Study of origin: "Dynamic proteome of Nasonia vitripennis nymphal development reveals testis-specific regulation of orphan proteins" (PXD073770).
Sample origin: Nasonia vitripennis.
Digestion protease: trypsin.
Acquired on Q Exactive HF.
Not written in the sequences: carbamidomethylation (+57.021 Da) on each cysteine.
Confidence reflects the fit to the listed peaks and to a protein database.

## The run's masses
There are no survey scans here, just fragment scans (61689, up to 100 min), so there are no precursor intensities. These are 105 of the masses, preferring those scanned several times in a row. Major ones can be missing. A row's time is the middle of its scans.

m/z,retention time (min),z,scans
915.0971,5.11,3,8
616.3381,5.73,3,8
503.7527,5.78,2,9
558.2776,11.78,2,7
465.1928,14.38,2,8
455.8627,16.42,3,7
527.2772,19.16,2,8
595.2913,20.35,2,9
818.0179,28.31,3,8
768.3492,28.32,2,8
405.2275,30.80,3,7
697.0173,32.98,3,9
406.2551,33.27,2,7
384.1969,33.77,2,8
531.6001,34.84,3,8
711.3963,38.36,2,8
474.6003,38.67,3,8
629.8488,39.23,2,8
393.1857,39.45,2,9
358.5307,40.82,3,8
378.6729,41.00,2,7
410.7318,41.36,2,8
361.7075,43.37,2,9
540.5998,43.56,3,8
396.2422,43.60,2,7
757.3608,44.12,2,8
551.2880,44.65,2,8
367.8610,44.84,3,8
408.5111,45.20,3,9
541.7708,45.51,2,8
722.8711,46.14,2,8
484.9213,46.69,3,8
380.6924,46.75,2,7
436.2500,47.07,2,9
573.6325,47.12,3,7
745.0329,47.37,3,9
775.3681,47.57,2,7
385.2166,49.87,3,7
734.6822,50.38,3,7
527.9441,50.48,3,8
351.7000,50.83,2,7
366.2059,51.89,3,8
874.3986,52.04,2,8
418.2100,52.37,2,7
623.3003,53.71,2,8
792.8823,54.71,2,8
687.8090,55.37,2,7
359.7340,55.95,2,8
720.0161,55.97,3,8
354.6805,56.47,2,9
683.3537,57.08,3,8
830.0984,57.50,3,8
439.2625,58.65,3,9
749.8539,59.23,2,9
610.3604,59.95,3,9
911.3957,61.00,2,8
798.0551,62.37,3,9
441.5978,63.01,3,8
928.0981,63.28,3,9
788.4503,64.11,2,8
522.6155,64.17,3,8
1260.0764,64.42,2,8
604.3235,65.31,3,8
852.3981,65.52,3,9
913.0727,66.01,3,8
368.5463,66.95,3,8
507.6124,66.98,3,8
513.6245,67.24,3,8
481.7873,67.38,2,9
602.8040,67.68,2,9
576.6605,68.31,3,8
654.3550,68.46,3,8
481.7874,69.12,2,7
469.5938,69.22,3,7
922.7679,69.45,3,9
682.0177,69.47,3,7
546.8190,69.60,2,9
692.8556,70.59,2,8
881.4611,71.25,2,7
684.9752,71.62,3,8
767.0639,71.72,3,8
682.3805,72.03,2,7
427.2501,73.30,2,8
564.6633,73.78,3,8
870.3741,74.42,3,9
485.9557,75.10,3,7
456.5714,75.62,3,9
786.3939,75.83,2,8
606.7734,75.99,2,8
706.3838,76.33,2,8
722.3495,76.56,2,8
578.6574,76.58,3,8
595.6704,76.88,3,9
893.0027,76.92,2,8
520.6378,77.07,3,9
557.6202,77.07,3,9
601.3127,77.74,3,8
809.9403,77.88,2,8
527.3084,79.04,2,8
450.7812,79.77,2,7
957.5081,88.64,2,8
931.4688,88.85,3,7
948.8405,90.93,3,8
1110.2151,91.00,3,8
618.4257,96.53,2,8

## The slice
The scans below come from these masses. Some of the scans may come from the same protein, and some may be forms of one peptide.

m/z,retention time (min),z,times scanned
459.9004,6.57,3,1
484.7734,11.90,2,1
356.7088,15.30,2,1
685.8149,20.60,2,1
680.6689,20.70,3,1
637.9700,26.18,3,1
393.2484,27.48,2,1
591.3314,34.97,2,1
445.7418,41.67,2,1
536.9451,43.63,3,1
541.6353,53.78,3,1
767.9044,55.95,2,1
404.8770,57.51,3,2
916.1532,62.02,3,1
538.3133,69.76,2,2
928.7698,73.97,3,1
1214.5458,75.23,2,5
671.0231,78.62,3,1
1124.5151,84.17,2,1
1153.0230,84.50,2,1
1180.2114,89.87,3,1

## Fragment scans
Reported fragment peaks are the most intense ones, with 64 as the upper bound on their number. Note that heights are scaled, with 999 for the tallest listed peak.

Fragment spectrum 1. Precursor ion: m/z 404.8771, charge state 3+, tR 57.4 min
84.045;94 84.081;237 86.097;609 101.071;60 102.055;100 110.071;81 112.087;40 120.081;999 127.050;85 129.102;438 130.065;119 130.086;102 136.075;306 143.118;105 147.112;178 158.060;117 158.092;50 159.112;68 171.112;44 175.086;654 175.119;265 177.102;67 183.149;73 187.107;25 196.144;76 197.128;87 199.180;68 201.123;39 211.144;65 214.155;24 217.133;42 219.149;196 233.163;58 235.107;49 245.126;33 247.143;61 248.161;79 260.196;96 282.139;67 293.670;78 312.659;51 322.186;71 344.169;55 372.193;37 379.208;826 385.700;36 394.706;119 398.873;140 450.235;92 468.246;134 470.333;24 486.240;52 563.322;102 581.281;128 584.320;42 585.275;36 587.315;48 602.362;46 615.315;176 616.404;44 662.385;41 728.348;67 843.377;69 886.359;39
Proposed peptide: no confident match

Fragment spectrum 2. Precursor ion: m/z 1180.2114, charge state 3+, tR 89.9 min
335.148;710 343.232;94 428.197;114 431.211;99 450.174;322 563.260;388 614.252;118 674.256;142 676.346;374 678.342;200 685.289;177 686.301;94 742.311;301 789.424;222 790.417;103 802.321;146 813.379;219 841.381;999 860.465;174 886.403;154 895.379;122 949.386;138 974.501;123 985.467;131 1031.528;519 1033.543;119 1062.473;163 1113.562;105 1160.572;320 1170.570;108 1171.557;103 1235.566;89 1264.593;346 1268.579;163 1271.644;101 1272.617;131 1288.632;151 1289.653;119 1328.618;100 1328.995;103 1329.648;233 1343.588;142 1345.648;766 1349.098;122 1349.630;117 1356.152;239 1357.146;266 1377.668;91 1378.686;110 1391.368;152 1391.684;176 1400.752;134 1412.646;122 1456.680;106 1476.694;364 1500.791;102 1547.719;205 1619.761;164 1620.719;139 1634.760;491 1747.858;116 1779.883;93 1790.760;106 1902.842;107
Proposed peptide: AEHEFAGVPCGIMDQFISAMGQEGNALLLDCR as its M+2 isotope
Match probability: 0.98
Other possibilities: none
Protein: Galactokinase (100120082, A0A7M7G1E9)
Marked peaks:
y2 335.148
internal PCGI 428.197
y3 450.174
y4 563.260
b5 614.252
y5 676.346
b6 685.289
b7 742.311
y6 789.424
b8 841.381
y7 860.465
b16++ 895.379
y8 974.501
y9 1031.528
y10 1160.572
b12 1268.579
y11 1288.632
y12-NH3 1328.618
y12 1345.648
y13 1476.694
y14 1547.719
y15 1634.760
y16 1747.858
b17 1902.842

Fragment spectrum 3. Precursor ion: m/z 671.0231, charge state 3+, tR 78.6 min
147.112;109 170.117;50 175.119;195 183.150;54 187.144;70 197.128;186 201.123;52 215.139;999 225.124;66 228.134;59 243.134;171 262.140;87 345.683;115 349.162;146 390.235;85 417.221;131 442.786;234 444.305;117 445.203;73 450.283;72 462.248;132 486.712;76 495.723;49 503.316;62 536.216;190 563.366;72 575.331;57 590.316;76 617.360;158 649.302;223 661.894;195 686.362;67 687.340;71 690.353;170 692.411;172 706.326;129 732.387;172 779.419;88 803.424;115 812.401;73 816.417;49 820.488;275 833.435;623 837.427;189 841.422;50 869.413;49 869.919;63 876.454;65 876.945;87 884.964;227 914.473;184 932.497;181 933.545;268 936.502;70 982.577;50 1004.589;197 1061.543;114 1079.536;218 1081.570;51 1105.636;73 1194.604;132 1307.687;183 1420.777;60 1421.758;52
Proposed peptide: EIPNHILDFVTDNLKDK
Match probability: 0.99
Other possibilities: none
Protein: Alcohol dehydrogenase (A0A7M7GBW1)
Marked peaks:
y1 147.112
internal VT 201.123
a2 215.139
b2-H2O 225.124
internal NL 228.134
b2 243.134
y2 262.140
internal PNH 349.162
y3 390.235
y7++ 417.221
internal IPNH 462.248
y4 503.316
internal PNHIL 575.331
y15+++ 590.316
y5 617.360
b6-H2O 686.362
b6-NH3 687.340
internal PNHILD 690.353
y6 732.387
y13++ 779.419
y7-NH3 816.417
y7 833.435
y15-NH3++ 876.454
y15++ 884.964
b8-H2O 914.473
b9-H2O 1061.543
y10 1194.604
y11 1307.687
y12 1420.777

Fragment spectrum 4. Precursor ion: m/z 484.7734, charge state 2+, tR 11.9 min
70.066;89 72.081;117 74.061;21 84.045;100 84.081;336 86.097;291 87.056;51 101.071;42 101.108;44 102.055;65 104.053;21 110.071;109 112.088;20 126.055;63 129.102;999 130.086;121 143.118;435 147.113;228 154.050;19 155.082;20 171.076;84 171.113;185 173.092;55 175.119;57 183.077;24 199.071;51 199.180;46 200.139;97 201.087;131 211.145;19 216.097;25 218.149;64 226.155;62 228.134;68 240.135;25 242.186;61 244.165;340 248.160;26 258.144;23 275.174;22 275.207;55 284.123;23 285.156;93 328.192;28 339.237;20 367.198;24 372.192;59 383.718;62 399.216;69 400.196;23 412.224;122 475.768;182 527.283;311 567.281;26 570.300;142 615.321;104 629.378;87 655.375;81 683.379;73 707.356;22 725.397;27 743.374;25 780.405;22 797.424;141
Proposed peptide: EAIKPGEPK
Match probability: 0.90
Other possibilities: none
Protein: Galactokinase (100120082, A0A7M7G1E9)
Marked peaks:
imm P 70.066
imm E-H2O 84.045
imm K-NH3 84.081
imm L/I 86.097
imm K 101.108
a1 102.055
y1-H2O 129.102
y1-NH3 130.086
y1 147.113
a2 173.092
b2-H2O 183.077
b2 201.087
y2-H2O 226.155
y2 244.165
internal PGE 284.123
y6++ 328.192
internal IKP 339.237
y4-H2O 412.224
precursor-H2O++ 475.768
y5 527.283
y6 655.375
Likely also present: AVNLSAHQK (2+), giving b2 171.113, y2 275.174, b3 285.156, y5 570.300, y6 683.379, y7 797.424

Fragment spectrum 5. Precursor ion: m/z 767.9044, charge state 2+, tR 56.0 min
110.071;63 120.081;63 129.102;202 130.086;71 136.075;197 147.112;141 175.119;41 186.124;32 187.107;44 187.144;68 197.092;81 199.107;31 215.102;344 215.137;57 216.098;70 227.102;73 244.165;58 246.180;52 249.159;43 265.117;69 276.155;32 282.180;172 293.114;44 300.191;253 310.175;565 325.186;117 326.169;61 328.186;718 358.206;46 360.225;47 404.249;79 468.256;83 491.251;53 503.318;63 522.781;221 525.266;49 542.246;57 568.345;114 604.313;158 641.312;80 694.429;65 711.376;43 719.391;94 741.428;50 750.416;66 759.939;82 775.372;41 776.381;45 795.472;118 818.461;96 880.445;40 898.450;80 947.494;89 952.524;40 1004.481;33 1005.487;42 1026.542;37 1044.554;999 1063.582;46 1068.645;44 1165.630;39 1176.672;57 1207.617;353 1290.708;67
Proposed peptide: [Acetyl]-ATIYPEVSEVKEK
Match probability: 0.99
Other possibilities: none
Protein: Galactokinase (100120082, A0A7M7G1E9)
Marked peaks:
y1-H2O 129.102
y1-NH3 130.086
imm Y 136.075
y1 147.112
a2 187.107
internal TI-CO 187.144
b2-H2O 197.092
internal PE-CO 199.107
b2 215.102
internal TI 215.137
internal PE 227.102
y2 276.155
a3 300.191
b3-H2O 310.175
internal PEV 326.169
b3 328.186
y3 404.249
b4 491.251
y4 503.318
y9++ 522.781
internal PEVSE 542.246
y10++ 604.313
internal PEVSEV 641.312
y12++ 711.376
y6 719.391
y7 818.461
y8 947.494
y9-H2O 1026.542
y9 1044.554
y10 1207.617

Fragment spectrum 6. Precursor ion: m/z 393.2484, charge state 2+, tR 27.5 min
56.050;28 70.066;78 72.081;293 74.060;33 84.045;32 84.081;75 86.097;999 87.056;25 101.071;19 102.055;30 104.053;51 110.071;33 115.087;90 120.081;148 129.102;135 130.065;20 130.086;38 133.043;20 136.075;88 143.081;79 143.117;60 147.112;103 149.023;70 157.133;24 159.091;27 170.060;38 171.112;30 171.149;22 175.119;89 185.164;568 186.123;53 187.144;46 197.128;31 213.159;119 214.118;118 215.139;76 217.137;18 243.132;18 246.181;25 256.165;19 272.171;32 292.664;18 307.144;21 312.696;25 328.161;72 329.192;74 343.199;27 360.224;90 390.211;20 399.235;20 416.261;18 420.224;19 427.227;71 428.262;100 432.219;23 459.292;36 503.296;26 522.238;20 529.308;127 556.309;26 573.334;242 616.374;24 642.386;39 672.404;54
Proposed peptide: LVNVNVK
Match probability: 0.99
Other possibilities: none
Protein: Alcohol dehydrogenase (A0A7M7GBW1)
Marked peaks:
imm V 72.081
imm K-NH3 84.081
imm L/I 86.097
imm N 87.056
y1-H2O 129.102
y1-NH3 130.086
y1 147.112
a2 185.164
internal VN-CO 186.123
b2 213.159
internal VN 214.118
y2 246.181
internal NVN 328.161
y3-NH3 343.199
y3 360.224
internal VNVN 427.227
y4 459.292
y5-NH3 556.309
y5 573.334
y6 672.404
Likely also present: AALTVGPR (2+), giving b2 143.081, y1 175.119, b3 256.165, y2 272.171, y3 329.192, y4 428.262, y5 529.308

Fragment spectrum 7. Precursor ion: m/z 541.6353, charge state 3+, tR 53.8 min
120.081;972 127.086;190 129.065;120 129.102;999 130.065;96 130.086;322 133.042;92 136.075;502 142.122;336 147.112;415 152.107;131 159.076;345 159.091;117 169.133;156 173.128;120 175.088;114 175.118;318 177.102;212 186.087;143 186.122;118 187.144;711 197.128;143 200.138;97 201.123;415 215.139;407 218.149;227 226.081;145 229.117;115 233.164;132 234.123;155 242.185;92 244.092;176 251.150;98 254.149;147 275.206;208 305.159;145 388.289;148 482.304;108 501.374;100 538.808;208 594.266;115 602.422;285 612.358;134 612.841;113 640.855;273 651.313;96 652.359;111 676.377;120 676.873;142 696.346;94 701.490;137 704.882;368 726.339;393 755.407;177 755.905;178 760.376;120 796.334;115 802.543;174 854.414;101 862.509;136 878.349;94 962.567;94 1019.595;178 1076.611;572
Proposed peptide: LTGAGFGGCTVTLLKK
Match probability: 0.99
Other possibilities: none
Protein: Galactokinase (100120082, A0A7M7G1E9)
Marked peaks:
imm F 120.081
internal GA 129.065
y1-H2O 129.102
y1-NH3 130.086
imm C(cam) 133.042
y1 147.112
internal TG 159.076
internal TV-CO 173.128
internal GAG 186.087
a2 187.144
b2-H2O 197.128
internal TV 201.123
b2 215.139
internal LK 242.185
b3-H2O 254.149
y2 275.206
y3 388.289
y4 501.374
y10++ 538.808
y5 602.422
y12++ 640.855
y13++ 676.377
y13++ iso1 676.873
y6 701.490
y14++ 704.882
y15++ 755.407
y15++ iso1 755.905
y7 802.543
y8 962.567
y9 1019.595
y10 1076.611

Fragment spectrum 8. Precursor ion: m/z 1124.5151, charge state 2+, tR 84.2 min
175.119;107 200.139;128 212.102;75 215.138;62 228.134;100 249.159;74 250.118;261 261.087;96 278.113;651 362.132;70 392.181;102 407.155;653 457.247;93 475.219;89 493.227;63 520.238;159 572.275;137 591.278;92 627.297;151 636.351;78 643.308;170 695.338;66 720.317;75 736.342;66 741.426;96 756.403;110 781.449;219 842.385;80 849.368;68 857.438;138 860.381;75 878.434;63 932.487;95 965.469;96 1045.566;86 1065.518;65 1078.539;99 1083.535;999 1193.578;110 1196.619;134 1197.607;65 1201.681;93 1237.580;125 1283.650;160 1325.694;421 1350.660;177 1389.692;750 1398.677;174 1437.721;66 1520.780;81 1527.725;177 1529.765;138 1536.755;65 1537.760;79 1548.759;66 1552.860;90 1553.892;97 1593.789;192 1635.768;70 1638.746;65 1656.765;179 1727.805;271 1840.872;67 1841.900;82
Proposed peptide: NYEIAEEDSLPETLADFYK as its M+1 isotope
Match probability: 0.99
Other possibilities: none
Protein: uS12 prolyl 3-hydroxylase (A0A7M7QDC0)
Marked peaks:
internal TL 215.138
a2 250.118
b2-NH3 261.087
b2 278.113
b3 407.155
y3 457.247
b4 520.238
y4 572.275
b5 591.278
internal PETLAD 627.297
y5 643.308
b6 720.317
y6 756.403
b7 849.368
y7 857.438
y9-H2O 1065.518
y9 1083.535
y10 1196.619
y11 1283.650
y12 1398.677
y13 1527.725
y14-H2O 1638.746
y14 1656.765
y15 1727.805
y16 1840.872

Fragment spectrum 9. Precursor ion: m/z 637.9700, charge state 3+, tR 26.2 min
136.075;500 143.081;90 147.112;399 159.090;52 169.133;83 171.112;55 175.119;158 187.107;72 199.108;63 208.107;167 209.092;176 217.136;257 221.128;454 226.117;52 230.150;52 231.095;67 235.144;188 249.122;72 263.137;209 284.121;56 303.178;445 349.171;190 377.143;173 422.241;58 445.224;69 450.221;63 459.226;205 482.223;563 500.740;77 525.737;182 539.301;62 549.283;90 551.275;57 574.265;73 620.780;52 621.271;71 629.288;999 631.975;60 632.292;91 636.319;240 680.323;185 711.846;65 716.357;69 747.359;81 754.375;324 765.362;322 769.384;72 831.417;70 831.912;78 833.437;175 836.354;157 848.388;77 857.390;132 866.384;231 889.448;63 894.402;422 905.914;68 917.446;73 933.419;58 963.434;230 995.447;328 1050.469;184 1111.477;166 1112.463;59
Proposed peptide: TPTRPSNYTEESSLSDK
Match probability: 0.99
Other possibilities: none
Protein: uS12 prolyl 3-hydroxylase (A0A7M7QDC0)
Marked peaks:
imm Y 136.075
y1 147.112
a2 171.112
b2 199.108
y3 349.171
y4-NH3 445.224
b8-H2O++ 450.221
b8++ 459.226
b9-H2O++ 500.740
y5 549.283
b10++ 574.265
precursor-NH3+++ 632.292
y6 636.319
y7-H2O 747.359
b7 754.375
y7 765.362
y15-H2O++ 848.388
y15++ 857.390
a8 889.448
y8 894.402
y16++ 905.914
b8 917.446
y9 995.447

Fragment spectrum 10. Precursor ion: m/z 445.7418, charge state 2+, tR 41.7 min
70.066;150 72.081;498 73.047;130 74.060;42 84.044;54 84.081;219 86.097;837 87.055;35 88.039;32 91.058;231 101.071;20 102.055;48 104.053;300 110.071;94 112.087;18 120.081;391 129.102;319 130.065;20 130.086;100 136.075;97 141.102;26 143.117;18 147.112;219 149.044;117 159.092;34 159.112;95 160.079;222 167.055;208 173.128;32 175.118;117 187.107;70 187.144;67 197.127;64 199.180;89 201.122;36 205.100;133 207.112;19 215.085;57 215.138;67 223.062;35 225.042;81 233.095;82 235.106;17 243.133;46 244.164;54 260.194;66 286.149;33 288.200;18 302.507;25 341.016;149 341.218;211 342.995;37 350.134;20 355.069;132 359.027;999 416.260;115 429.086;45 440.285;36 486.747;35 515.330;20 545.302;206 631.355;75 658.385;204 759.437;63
Proposed peptide: MTIELQR
Match probability: 0.99
Other possibilities: none
Protein: uS12 prolyl 3-hydroxylase (A0A7M7QDC0)
Marked peaks:
imm T 74.060
imm E-H2O 84.044
imm L/I 86.097
imm Q 101.071
imm E 102.055
imm M 104.053
imm R-NH3 112.087
y1 175.118
a2 205.100
b2-H2O 215.085
b2 233.095
y2-NH3 286.149
y3 416.260
y4 545.302
y5 658.385
y6 759.437

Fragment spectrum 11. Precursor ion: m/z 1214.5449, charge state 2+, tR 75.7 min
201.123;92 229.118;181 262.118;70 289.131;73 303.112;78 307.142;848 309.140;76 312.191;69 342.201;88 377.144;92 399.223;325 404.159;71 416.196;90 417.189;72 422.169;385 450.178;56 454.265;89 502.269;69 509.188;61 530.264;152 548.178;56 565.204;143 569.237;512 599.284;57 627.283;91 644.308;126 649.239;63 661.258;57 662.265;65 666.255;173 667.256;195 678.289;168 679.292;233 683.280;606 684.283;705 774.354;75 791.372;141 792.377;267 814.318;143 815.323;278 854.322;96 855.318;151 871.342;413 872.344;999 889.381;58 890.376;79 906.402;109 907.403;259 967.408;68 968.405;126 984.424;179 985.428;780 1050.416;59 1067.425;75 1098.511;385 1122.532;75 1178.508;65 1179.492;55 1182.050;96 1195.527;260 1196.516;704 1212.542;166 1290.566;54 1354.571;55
Proposed peptide: unknown

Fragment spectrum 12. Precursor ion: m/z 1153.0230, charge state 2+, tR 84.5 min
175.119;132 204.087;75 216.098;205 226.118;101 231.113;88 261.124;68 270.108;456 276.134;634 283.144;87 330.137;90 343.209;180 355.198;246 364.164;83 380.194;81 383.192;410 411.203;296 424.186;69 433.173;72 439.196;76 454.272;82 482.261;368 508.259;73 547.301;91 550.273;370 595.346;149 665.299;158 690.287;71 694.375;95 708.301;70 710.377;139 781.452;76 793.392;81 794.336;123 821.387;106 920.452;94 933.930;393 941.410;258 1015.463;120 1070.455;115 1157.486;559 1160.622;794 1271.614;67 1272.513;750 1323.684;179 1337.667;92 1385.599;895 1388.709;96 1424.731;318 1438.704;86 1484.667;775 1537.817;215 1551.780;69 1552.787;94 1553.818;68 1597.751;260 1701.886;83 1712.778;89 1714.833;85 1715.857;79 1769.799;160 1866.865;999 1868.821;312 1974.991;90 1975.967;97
Proposed peptide: AGFYPGDIVIDSEFEDNFNR
Match probability: 0.99
Other possibilities: none
Protein: Alcohol dehydrogenase (A0A7M7GBW1)
Marked peaks:
y1 175.119
internal YP 261.124
internal PGD 270.108
b3 276.134
internal PGDI 383.192
a4 411.203
internal YPGD 433.173
b4 439.196
internal PGDIV 482.261
y4 550.273
internal PGDIVI 595.346
y5 665.299
b7-H2O 690.287
b7 708.301
a8 793.392
b8 821.387
b9 920.452
y16++ 933.930
y7 941.410
y17++ 1015.463
y8 1070.455
y9 1157.486
y10 1272.513
y11 1385.599
y12 1484.667
y13 1597.751
y14 1712.778
y15 1769.799
y16 1866.865

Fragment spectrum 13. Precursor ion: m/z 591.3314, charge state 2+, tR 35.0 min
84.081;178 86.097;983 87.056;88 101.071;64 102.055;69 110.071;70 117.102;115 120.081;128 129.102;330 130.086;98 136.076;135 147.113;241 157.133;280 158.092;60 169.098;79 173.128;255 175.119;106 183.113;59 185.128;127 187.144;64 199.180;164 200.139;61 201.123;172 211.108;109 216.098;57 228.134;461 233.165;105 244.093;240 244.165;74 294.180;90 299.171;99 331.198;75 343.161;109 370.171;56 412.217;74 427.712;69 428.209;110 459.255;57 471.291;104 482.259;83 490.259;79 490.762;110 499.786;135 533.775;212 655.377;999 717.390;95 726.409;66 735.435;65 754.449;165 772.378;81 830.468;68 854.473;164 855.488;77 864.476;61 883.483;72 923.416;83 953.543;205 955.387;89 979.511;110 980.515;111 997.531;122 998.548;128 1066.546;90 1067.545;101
Proposed peptide: ALNEVPVQSPK
Match probability: 0.99
Other possibilities: none
Protein: Alcohol dehydrogenase (A0A7M7GBW1)
Marked peaks:
imm K-NH3 84.081
imm L/I 86.097
imm N 87.056
imm Q 101.071
imm E 102.055
y1-H2O 129.102
y1-NH3 130.086
y1 147.113
a2 157.133
b2 185.128
internal LN-CO 200.139
internal QS 216.098
internal LN 228.134
internal NE 244.093
y2 244.165
b3 299.171
y3 331.198
internal NEV 343.161
internal PVQS 412.217
b4 428.209
y4 459.255
y9-H2O++ 490.259
y6 655.377
y7 754.449
y8 883.483
y9-H2O 979.511
y9-H2O iso1 980.515
y9 997.531

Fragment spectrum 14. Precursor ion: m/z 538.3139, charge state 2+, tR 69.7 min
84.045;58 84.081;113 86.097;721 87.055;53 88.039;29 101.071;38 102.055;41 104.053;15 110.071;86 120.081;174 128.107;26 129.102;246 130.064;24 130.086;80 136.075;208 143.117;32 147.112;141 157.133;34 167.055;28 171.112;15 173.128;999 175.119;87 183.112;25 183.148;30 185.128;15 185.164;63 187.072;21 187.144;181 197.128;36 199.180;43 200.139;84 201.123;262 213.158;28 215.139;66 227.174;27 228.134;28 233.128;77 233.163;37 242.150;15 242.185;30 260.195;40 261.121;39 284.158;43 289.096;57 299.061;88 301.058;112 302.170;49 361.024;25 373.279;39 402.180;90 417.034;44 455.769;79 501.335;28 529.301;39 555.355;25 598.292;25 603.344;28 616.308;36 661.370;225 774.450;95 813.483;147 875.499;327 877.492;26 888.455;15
Proposed peptide: SITICQLLK
Match probability: 0.99
Other possibilities: none
Protein: uS12 prolyl 3-hydroxylase (A0A7M7QDC0)
Marked peaks:
imm Q-NH3 84.045
imm K-NH3 84.081
imm L/I 86.097
imm Q 101.071
y1-H2O 129.102
y1-NH3 130.086
y1 147.112
a2 173.128
b2-H2O 183.112
internal IT-CO 187.144
internal IT-H2O 197.128
internal LL-CO 199.180
b2 201.123
internal IT 215.139
internal LL 227.174
internal QL 242.150
y2-H2O 242.185
y2 260.195
b3-H2O 284.158
internal CQ 289.096
b3 302.170
y3 373.279
internal ICQ 402.180
y4 501.335
precursor-H2O++ 529.301
y5 661.370
y6 774.450
y7 875.499

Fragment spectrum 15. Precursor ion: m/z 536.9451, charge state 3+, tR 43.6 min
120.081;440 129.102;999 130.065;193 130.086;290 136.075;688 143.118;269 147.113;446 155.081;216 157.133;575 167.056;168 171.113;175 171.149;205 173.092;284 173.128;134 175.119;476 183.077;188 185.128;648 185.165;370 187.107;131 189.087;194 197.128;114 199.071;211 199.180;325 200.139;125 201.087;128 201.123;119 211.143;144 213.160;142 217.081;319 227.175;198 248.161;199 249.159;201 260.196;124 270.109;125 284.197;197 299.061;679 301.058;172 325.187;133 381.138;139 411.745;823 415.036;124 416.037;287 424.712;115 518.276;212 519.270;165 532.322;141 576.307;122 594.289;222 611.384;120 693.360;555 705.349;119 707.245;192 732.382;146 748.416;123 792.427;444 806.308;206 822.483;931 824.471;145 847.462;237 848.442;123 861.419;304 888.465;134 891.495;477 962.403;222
Proposed peptide: EASEEAGIPNHLLTK
Match probability: 0.90
Other possibilities: none
Protein: Nudix hydrolase domain-containing protein (A0A7M7PVC3)
Marked peaks:
y1-H2O 129.102
y1-NH3 130.086
y1 147.113
a2 173.092
b2-H2O 183.077
b2 201.087
y2 248.161
b3-H2O 270.109
internal IPN 325.187
y7++ 411.745
y10++ 532.322
y5 611.384
y7 822.483

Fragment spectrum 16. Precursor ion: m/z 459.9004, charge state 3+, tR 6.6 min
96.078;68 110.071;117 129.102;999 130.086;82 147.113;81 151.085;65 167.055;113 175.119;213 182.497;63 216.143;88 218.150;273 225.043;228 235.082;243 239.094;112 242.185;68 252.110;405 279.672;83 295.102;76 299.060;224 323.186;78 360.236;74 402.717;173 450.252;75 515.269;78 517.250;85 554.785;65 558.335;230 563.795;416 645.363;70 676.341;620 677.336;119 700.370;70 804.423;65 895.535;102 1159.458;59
Proposed peptide: NHPPATDSPTGKR
Match probability: 0.99
Other possibilities: none
Protein: PHD-type domain-containing protein (A0A7M7QY44)
Marked peaks:
imm H 110.071
y1 175.119
b2-NH3 235.082
b2 252.110
y5++ 279.672
y6++ 323.186
y3 360.236
y10++ 515.269
b5 517.250
y11-H2O++ 554.785
y5 558.335
y11++ 563.795
y6 645.363

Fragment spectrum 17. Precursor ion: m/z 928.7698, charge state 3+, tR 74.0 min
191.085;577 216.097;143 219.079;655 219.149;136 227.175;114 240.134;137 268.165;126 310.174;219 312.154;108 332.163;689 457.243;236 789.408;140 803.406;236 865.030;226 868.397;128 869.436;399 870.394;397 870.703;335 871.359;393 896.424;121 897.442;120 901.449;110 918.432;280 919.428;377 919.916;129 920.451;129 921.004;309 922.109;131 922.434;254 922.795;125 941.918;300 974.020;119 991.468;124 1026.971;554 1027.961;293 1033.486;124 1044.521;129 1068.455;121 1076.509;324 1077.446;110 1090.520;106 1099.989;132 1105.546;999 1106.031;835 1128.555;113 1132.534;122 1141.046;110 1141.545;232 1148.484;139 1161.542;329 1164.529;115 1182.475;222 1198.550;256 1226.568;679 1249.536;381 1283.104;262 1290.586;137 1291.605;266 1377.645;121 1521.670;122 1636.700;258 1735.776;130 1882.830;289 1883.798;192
Proposed peptide: no reliable match

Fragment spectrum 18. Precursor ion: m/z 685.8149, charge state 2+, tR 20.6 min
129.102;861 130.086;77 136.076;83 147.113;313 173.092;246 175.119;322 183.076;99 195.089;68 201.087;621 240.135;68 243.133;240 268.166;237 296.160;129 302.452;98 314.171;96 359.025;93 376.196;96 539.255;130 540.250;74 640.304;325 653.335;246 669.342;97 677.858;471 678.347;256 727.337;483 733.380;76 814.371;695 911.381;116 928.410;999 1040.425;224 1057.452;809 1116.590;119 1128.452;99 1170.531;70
Proposed peptide: EAIENSSTYNSR
Match probability: 0.99
Other possibilities: none
Protein: PHD-type domain-containing protein (A0A7M7QY44)
Marked peaks:
imm Y 136.076
a2 173.092
y1 175.119
b2-H2O 183.076
b2 201.087
internal IE 243.133
b3-H2O 296.160
b3 314.171
y3 376.196
y4 539.255
y5 640.304
y6 727.337
y7 814.371
y8-NH3 911.381
y8 928.410
y9-NH3 1040.425
y9 1057.452
y10 1170.531

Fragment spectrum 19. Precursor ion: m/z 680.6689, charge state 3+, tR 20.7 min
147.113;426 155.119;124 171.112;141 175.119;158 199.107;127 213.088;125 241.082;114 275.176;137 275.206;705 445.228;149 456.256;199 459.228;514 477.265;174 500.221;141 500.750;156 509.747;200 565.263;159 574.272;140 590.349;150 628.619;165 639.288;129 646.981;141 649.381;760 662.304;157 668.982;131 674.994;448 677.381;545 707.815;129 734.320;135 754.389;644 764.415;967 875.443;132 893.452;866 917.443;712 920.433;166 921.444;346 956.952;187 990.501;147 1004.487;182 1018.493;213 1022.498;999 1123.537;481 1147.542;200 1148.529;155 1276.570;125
Against scan 9, the neutral mass is about 128.10 Da heavier. Recurring here: scan 9's b2, b7, b8, b8++, b10++ and y1. Shifted by that mass: scan 9's y3 to 477.265 (y4 here), y5 to 677.381 (y6 here), y6 to 764.415 (y7 here), y7 to 893.452 (y8 here), y8 to 1022.498 (y9 here).
Proposed peptide: TPTRPSNYTEESSLSDKK
Match probability: 0.99
Other possibilities: none
Protein: uS12 prolyl 3-hydroxylase (A0A7M7QDC0)
Marked peaks:
y1 147.113
a2 171.112
b2 199.107
y2 275.206
b4 456.256
b8++ 459.228
y4 477.265
b9-H2O++ 500.750
b9++ 509.747
b10-H2O++ 565.263
b10++ 574.272
y5 590.349
y17+++ 646.981
precursor-NH3+++ 674.994
y6 677.381
b7 754.389
y7 764.415
y8-H2O 875.443
y8 893.452
b8 917.443
y16++ 921.444
a9 990.501
y9-H2O 1004.487
b9 1018.493
y9 1022.498
y10 1123.537
b10 1147.542
b11 1276.570

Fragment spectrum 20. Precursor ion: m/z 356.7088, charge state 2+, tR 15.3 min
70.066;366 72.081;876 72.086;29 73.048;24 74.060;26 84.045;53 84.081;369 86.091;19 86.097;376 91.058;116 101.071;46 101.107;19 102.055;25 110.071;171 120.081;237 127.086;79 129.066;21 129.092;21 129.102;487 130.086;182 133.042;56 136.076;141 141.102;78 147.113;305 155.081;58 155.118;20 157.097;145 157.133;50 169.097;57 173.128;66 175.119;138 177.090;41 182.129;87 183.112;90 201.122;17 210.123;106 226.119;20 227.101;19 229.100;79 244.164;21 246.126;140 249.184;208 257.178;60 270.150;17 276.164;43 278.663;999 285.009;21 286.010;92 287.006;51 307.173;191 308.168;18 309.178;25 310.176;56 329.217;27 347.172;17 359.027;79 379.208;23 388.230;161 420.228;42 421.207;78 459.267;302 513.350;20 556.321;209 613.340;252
Proposed peptide: VGPANVR
Match probability: 0.98
Other possibilities: none
Protein: uS12 prolyl 3-hydroxylase (A0A7M7QDC0)
Marked peaks:
imm P 70.066
imm V 72.081
internal GP-CO 127.086
a2 129.102
internal PA-CO 141.102
internal GP 155.081
b2 157.097
internal PA 169.097
y1 175.119
internal GPA 226.119
y5-NH3++ 270.150
y5++ 278.663
y6++ 307.173
y3 388.230
y4 459.267
y5 556.321
y6 613.340

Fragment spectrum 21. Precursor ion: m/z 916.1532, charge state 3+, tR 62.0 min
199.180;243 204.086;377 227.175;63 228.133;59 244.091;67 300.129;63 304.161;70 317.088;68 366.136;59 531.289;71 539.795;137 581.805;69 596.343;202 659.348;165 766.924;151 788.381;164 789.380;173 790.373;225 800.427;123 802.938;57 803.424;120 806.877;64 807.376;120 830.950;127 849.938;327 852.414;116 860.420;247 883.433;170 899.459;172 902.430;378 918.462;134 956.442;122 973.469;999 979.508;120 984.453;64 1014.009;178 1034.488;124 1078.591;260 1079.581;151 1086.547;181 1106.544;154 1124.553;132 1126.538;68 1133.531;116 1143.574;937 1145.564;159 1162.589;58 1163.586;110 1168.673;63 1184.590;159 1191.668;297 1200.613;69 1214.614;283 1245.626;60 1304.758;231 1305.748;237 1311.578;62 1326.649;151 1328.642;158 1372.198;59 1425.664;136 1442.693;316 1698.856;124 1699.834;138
Proposed peptide: IIKDHGSIDVLINNAGIANEQNIER
Match probability: 0.99
Other possibilities: none
Protein: Alcohol dehydrogenase (A0A7M7GBW1)
Marked peaks:
a2 199.180
b2 227.175
internal IN 228.133
internal NE 244.091
internal NNA 300.129
y2 304.161
y4 531.289
b10++ 539.795
b11++ 596.343
y5 659.348
b14++ 766.924
y6 788.381
b16++ 830.950
y7 902.430
y8-NH3 956.442
y8 973.469
b9 979.508
b10 1078.591
y9 1086.547
y10-NH3 1126.538
y10 1143.574
b11 1191.668
y11 1214.614
b12 1304.758
y12 1328.642
y13-NH3 1425.664
y13 1442.693

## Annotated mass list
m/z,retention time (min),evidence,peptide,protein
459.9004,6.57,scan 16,NHPPATDSPTGKR,PHD-type domain-containing protein (A0A7M7QY44)
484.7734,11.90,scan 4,EAIKPGEPK,Galactokinase (A0A7M7G1E9)
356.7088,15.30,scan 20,VGPANVR,uS12 prolyl 3-hydroxylase (A0A7M7QDC0)
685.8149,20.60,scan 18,EAIENSSTYNSR,PHD-type domain-containing protein (A0A7M7QY44)
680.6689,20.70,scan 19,TPTRPSNYTEESSLSDKK,uS12 prolyl 3-hydroxylase (A0A7M7QDC0)
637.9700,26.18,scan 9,TPTRPSNYTEESSLSDK,uS12 prolyl 3-hydroxylase (A0A7M7QDC0)
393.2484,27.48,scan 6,LVNVNVK,Alcohol dehydrogenase (A0A7M7GBW1)
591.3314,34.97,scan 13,ALNEVPVQSPK,Alcohol dehydrogenase (A0A7M7GBW1)
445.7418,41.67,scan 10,MTIELQR,uS12 prolyl 3-hydroxylase (A0A7M7QDC0)
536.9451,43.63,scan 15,EASEEAGIPNHLLTK,Nudix hydrolase domain-containing protein (A0A7M7PVC3)
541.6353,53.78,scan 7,LTGAGFGGCTVTLLKK,Galactokinase (A0A7M7G1E9)
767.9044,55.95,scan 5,[Acetyl]-ATIYPEVSEVKEK,Galactokinase (A0A7M7G1E9)
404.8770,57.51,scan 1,unassigned,-
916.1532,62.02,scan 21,IIKDHGSIDVLINNAGIANEQNIER,Alcohol dehydrogenase (A0A7M7GBW1)
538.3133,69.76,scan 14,SITICQLLK,uS12 prolyl 3-hydroxylase (A0A7M7QDC0)
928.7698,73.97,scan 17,unassigned,-
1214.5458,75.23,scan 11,unassigned,-
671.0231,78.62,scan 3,EIPNHILDFVTDNLKDK,Alcohol dehydrogenase (A0A7M7GBW1)
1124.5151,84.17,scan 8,NYEIAEEDSLPETLADFYK as its M+1 isotope,uS12 prolyl 3-hydroxylase (A0A7M7QDC0)
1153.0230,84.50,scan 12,AGFYPGDIVIDSEFEDNFNR,Alcohol dehydrogenase (A0A7M7GBW1)
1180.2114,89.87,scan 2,AEHEFAGVPCGIMDQFISAMGQEGNALLLDCR as its M+2 isotope,Galactokinase (A0A7M7G1E9)

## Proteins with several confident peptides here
- Scans 2, 4, 5 and 7: 4 peptides of Galactokinase (100120082, A0A7M7G1E9). These scans cover residues 2-14, 95-103, 171-202 and 343-358 of its 392 residues.
- Scans 3, 6, 12, 13 and 21: 5 peptides of Alcohol dehydrogenase (A0A7M7GBW1). These scans cover residues 59-110 and 192-219 of its 264 residues.
- Scans 8, 9, 10, 14, 19 and 20: 6 peptides of uS12 prolyl 3-hydroxylase (A0A7M7QDC0). These scans cover residues 311-336, 340-348, 366-372 and 436-453 of its 648 residues.
- Scans 16 and 18: 2 peptides of PHD-type domain-containing protein (A0A7M7QY44). These scans cover residues 37-48 and 206-218 of its 604 residues.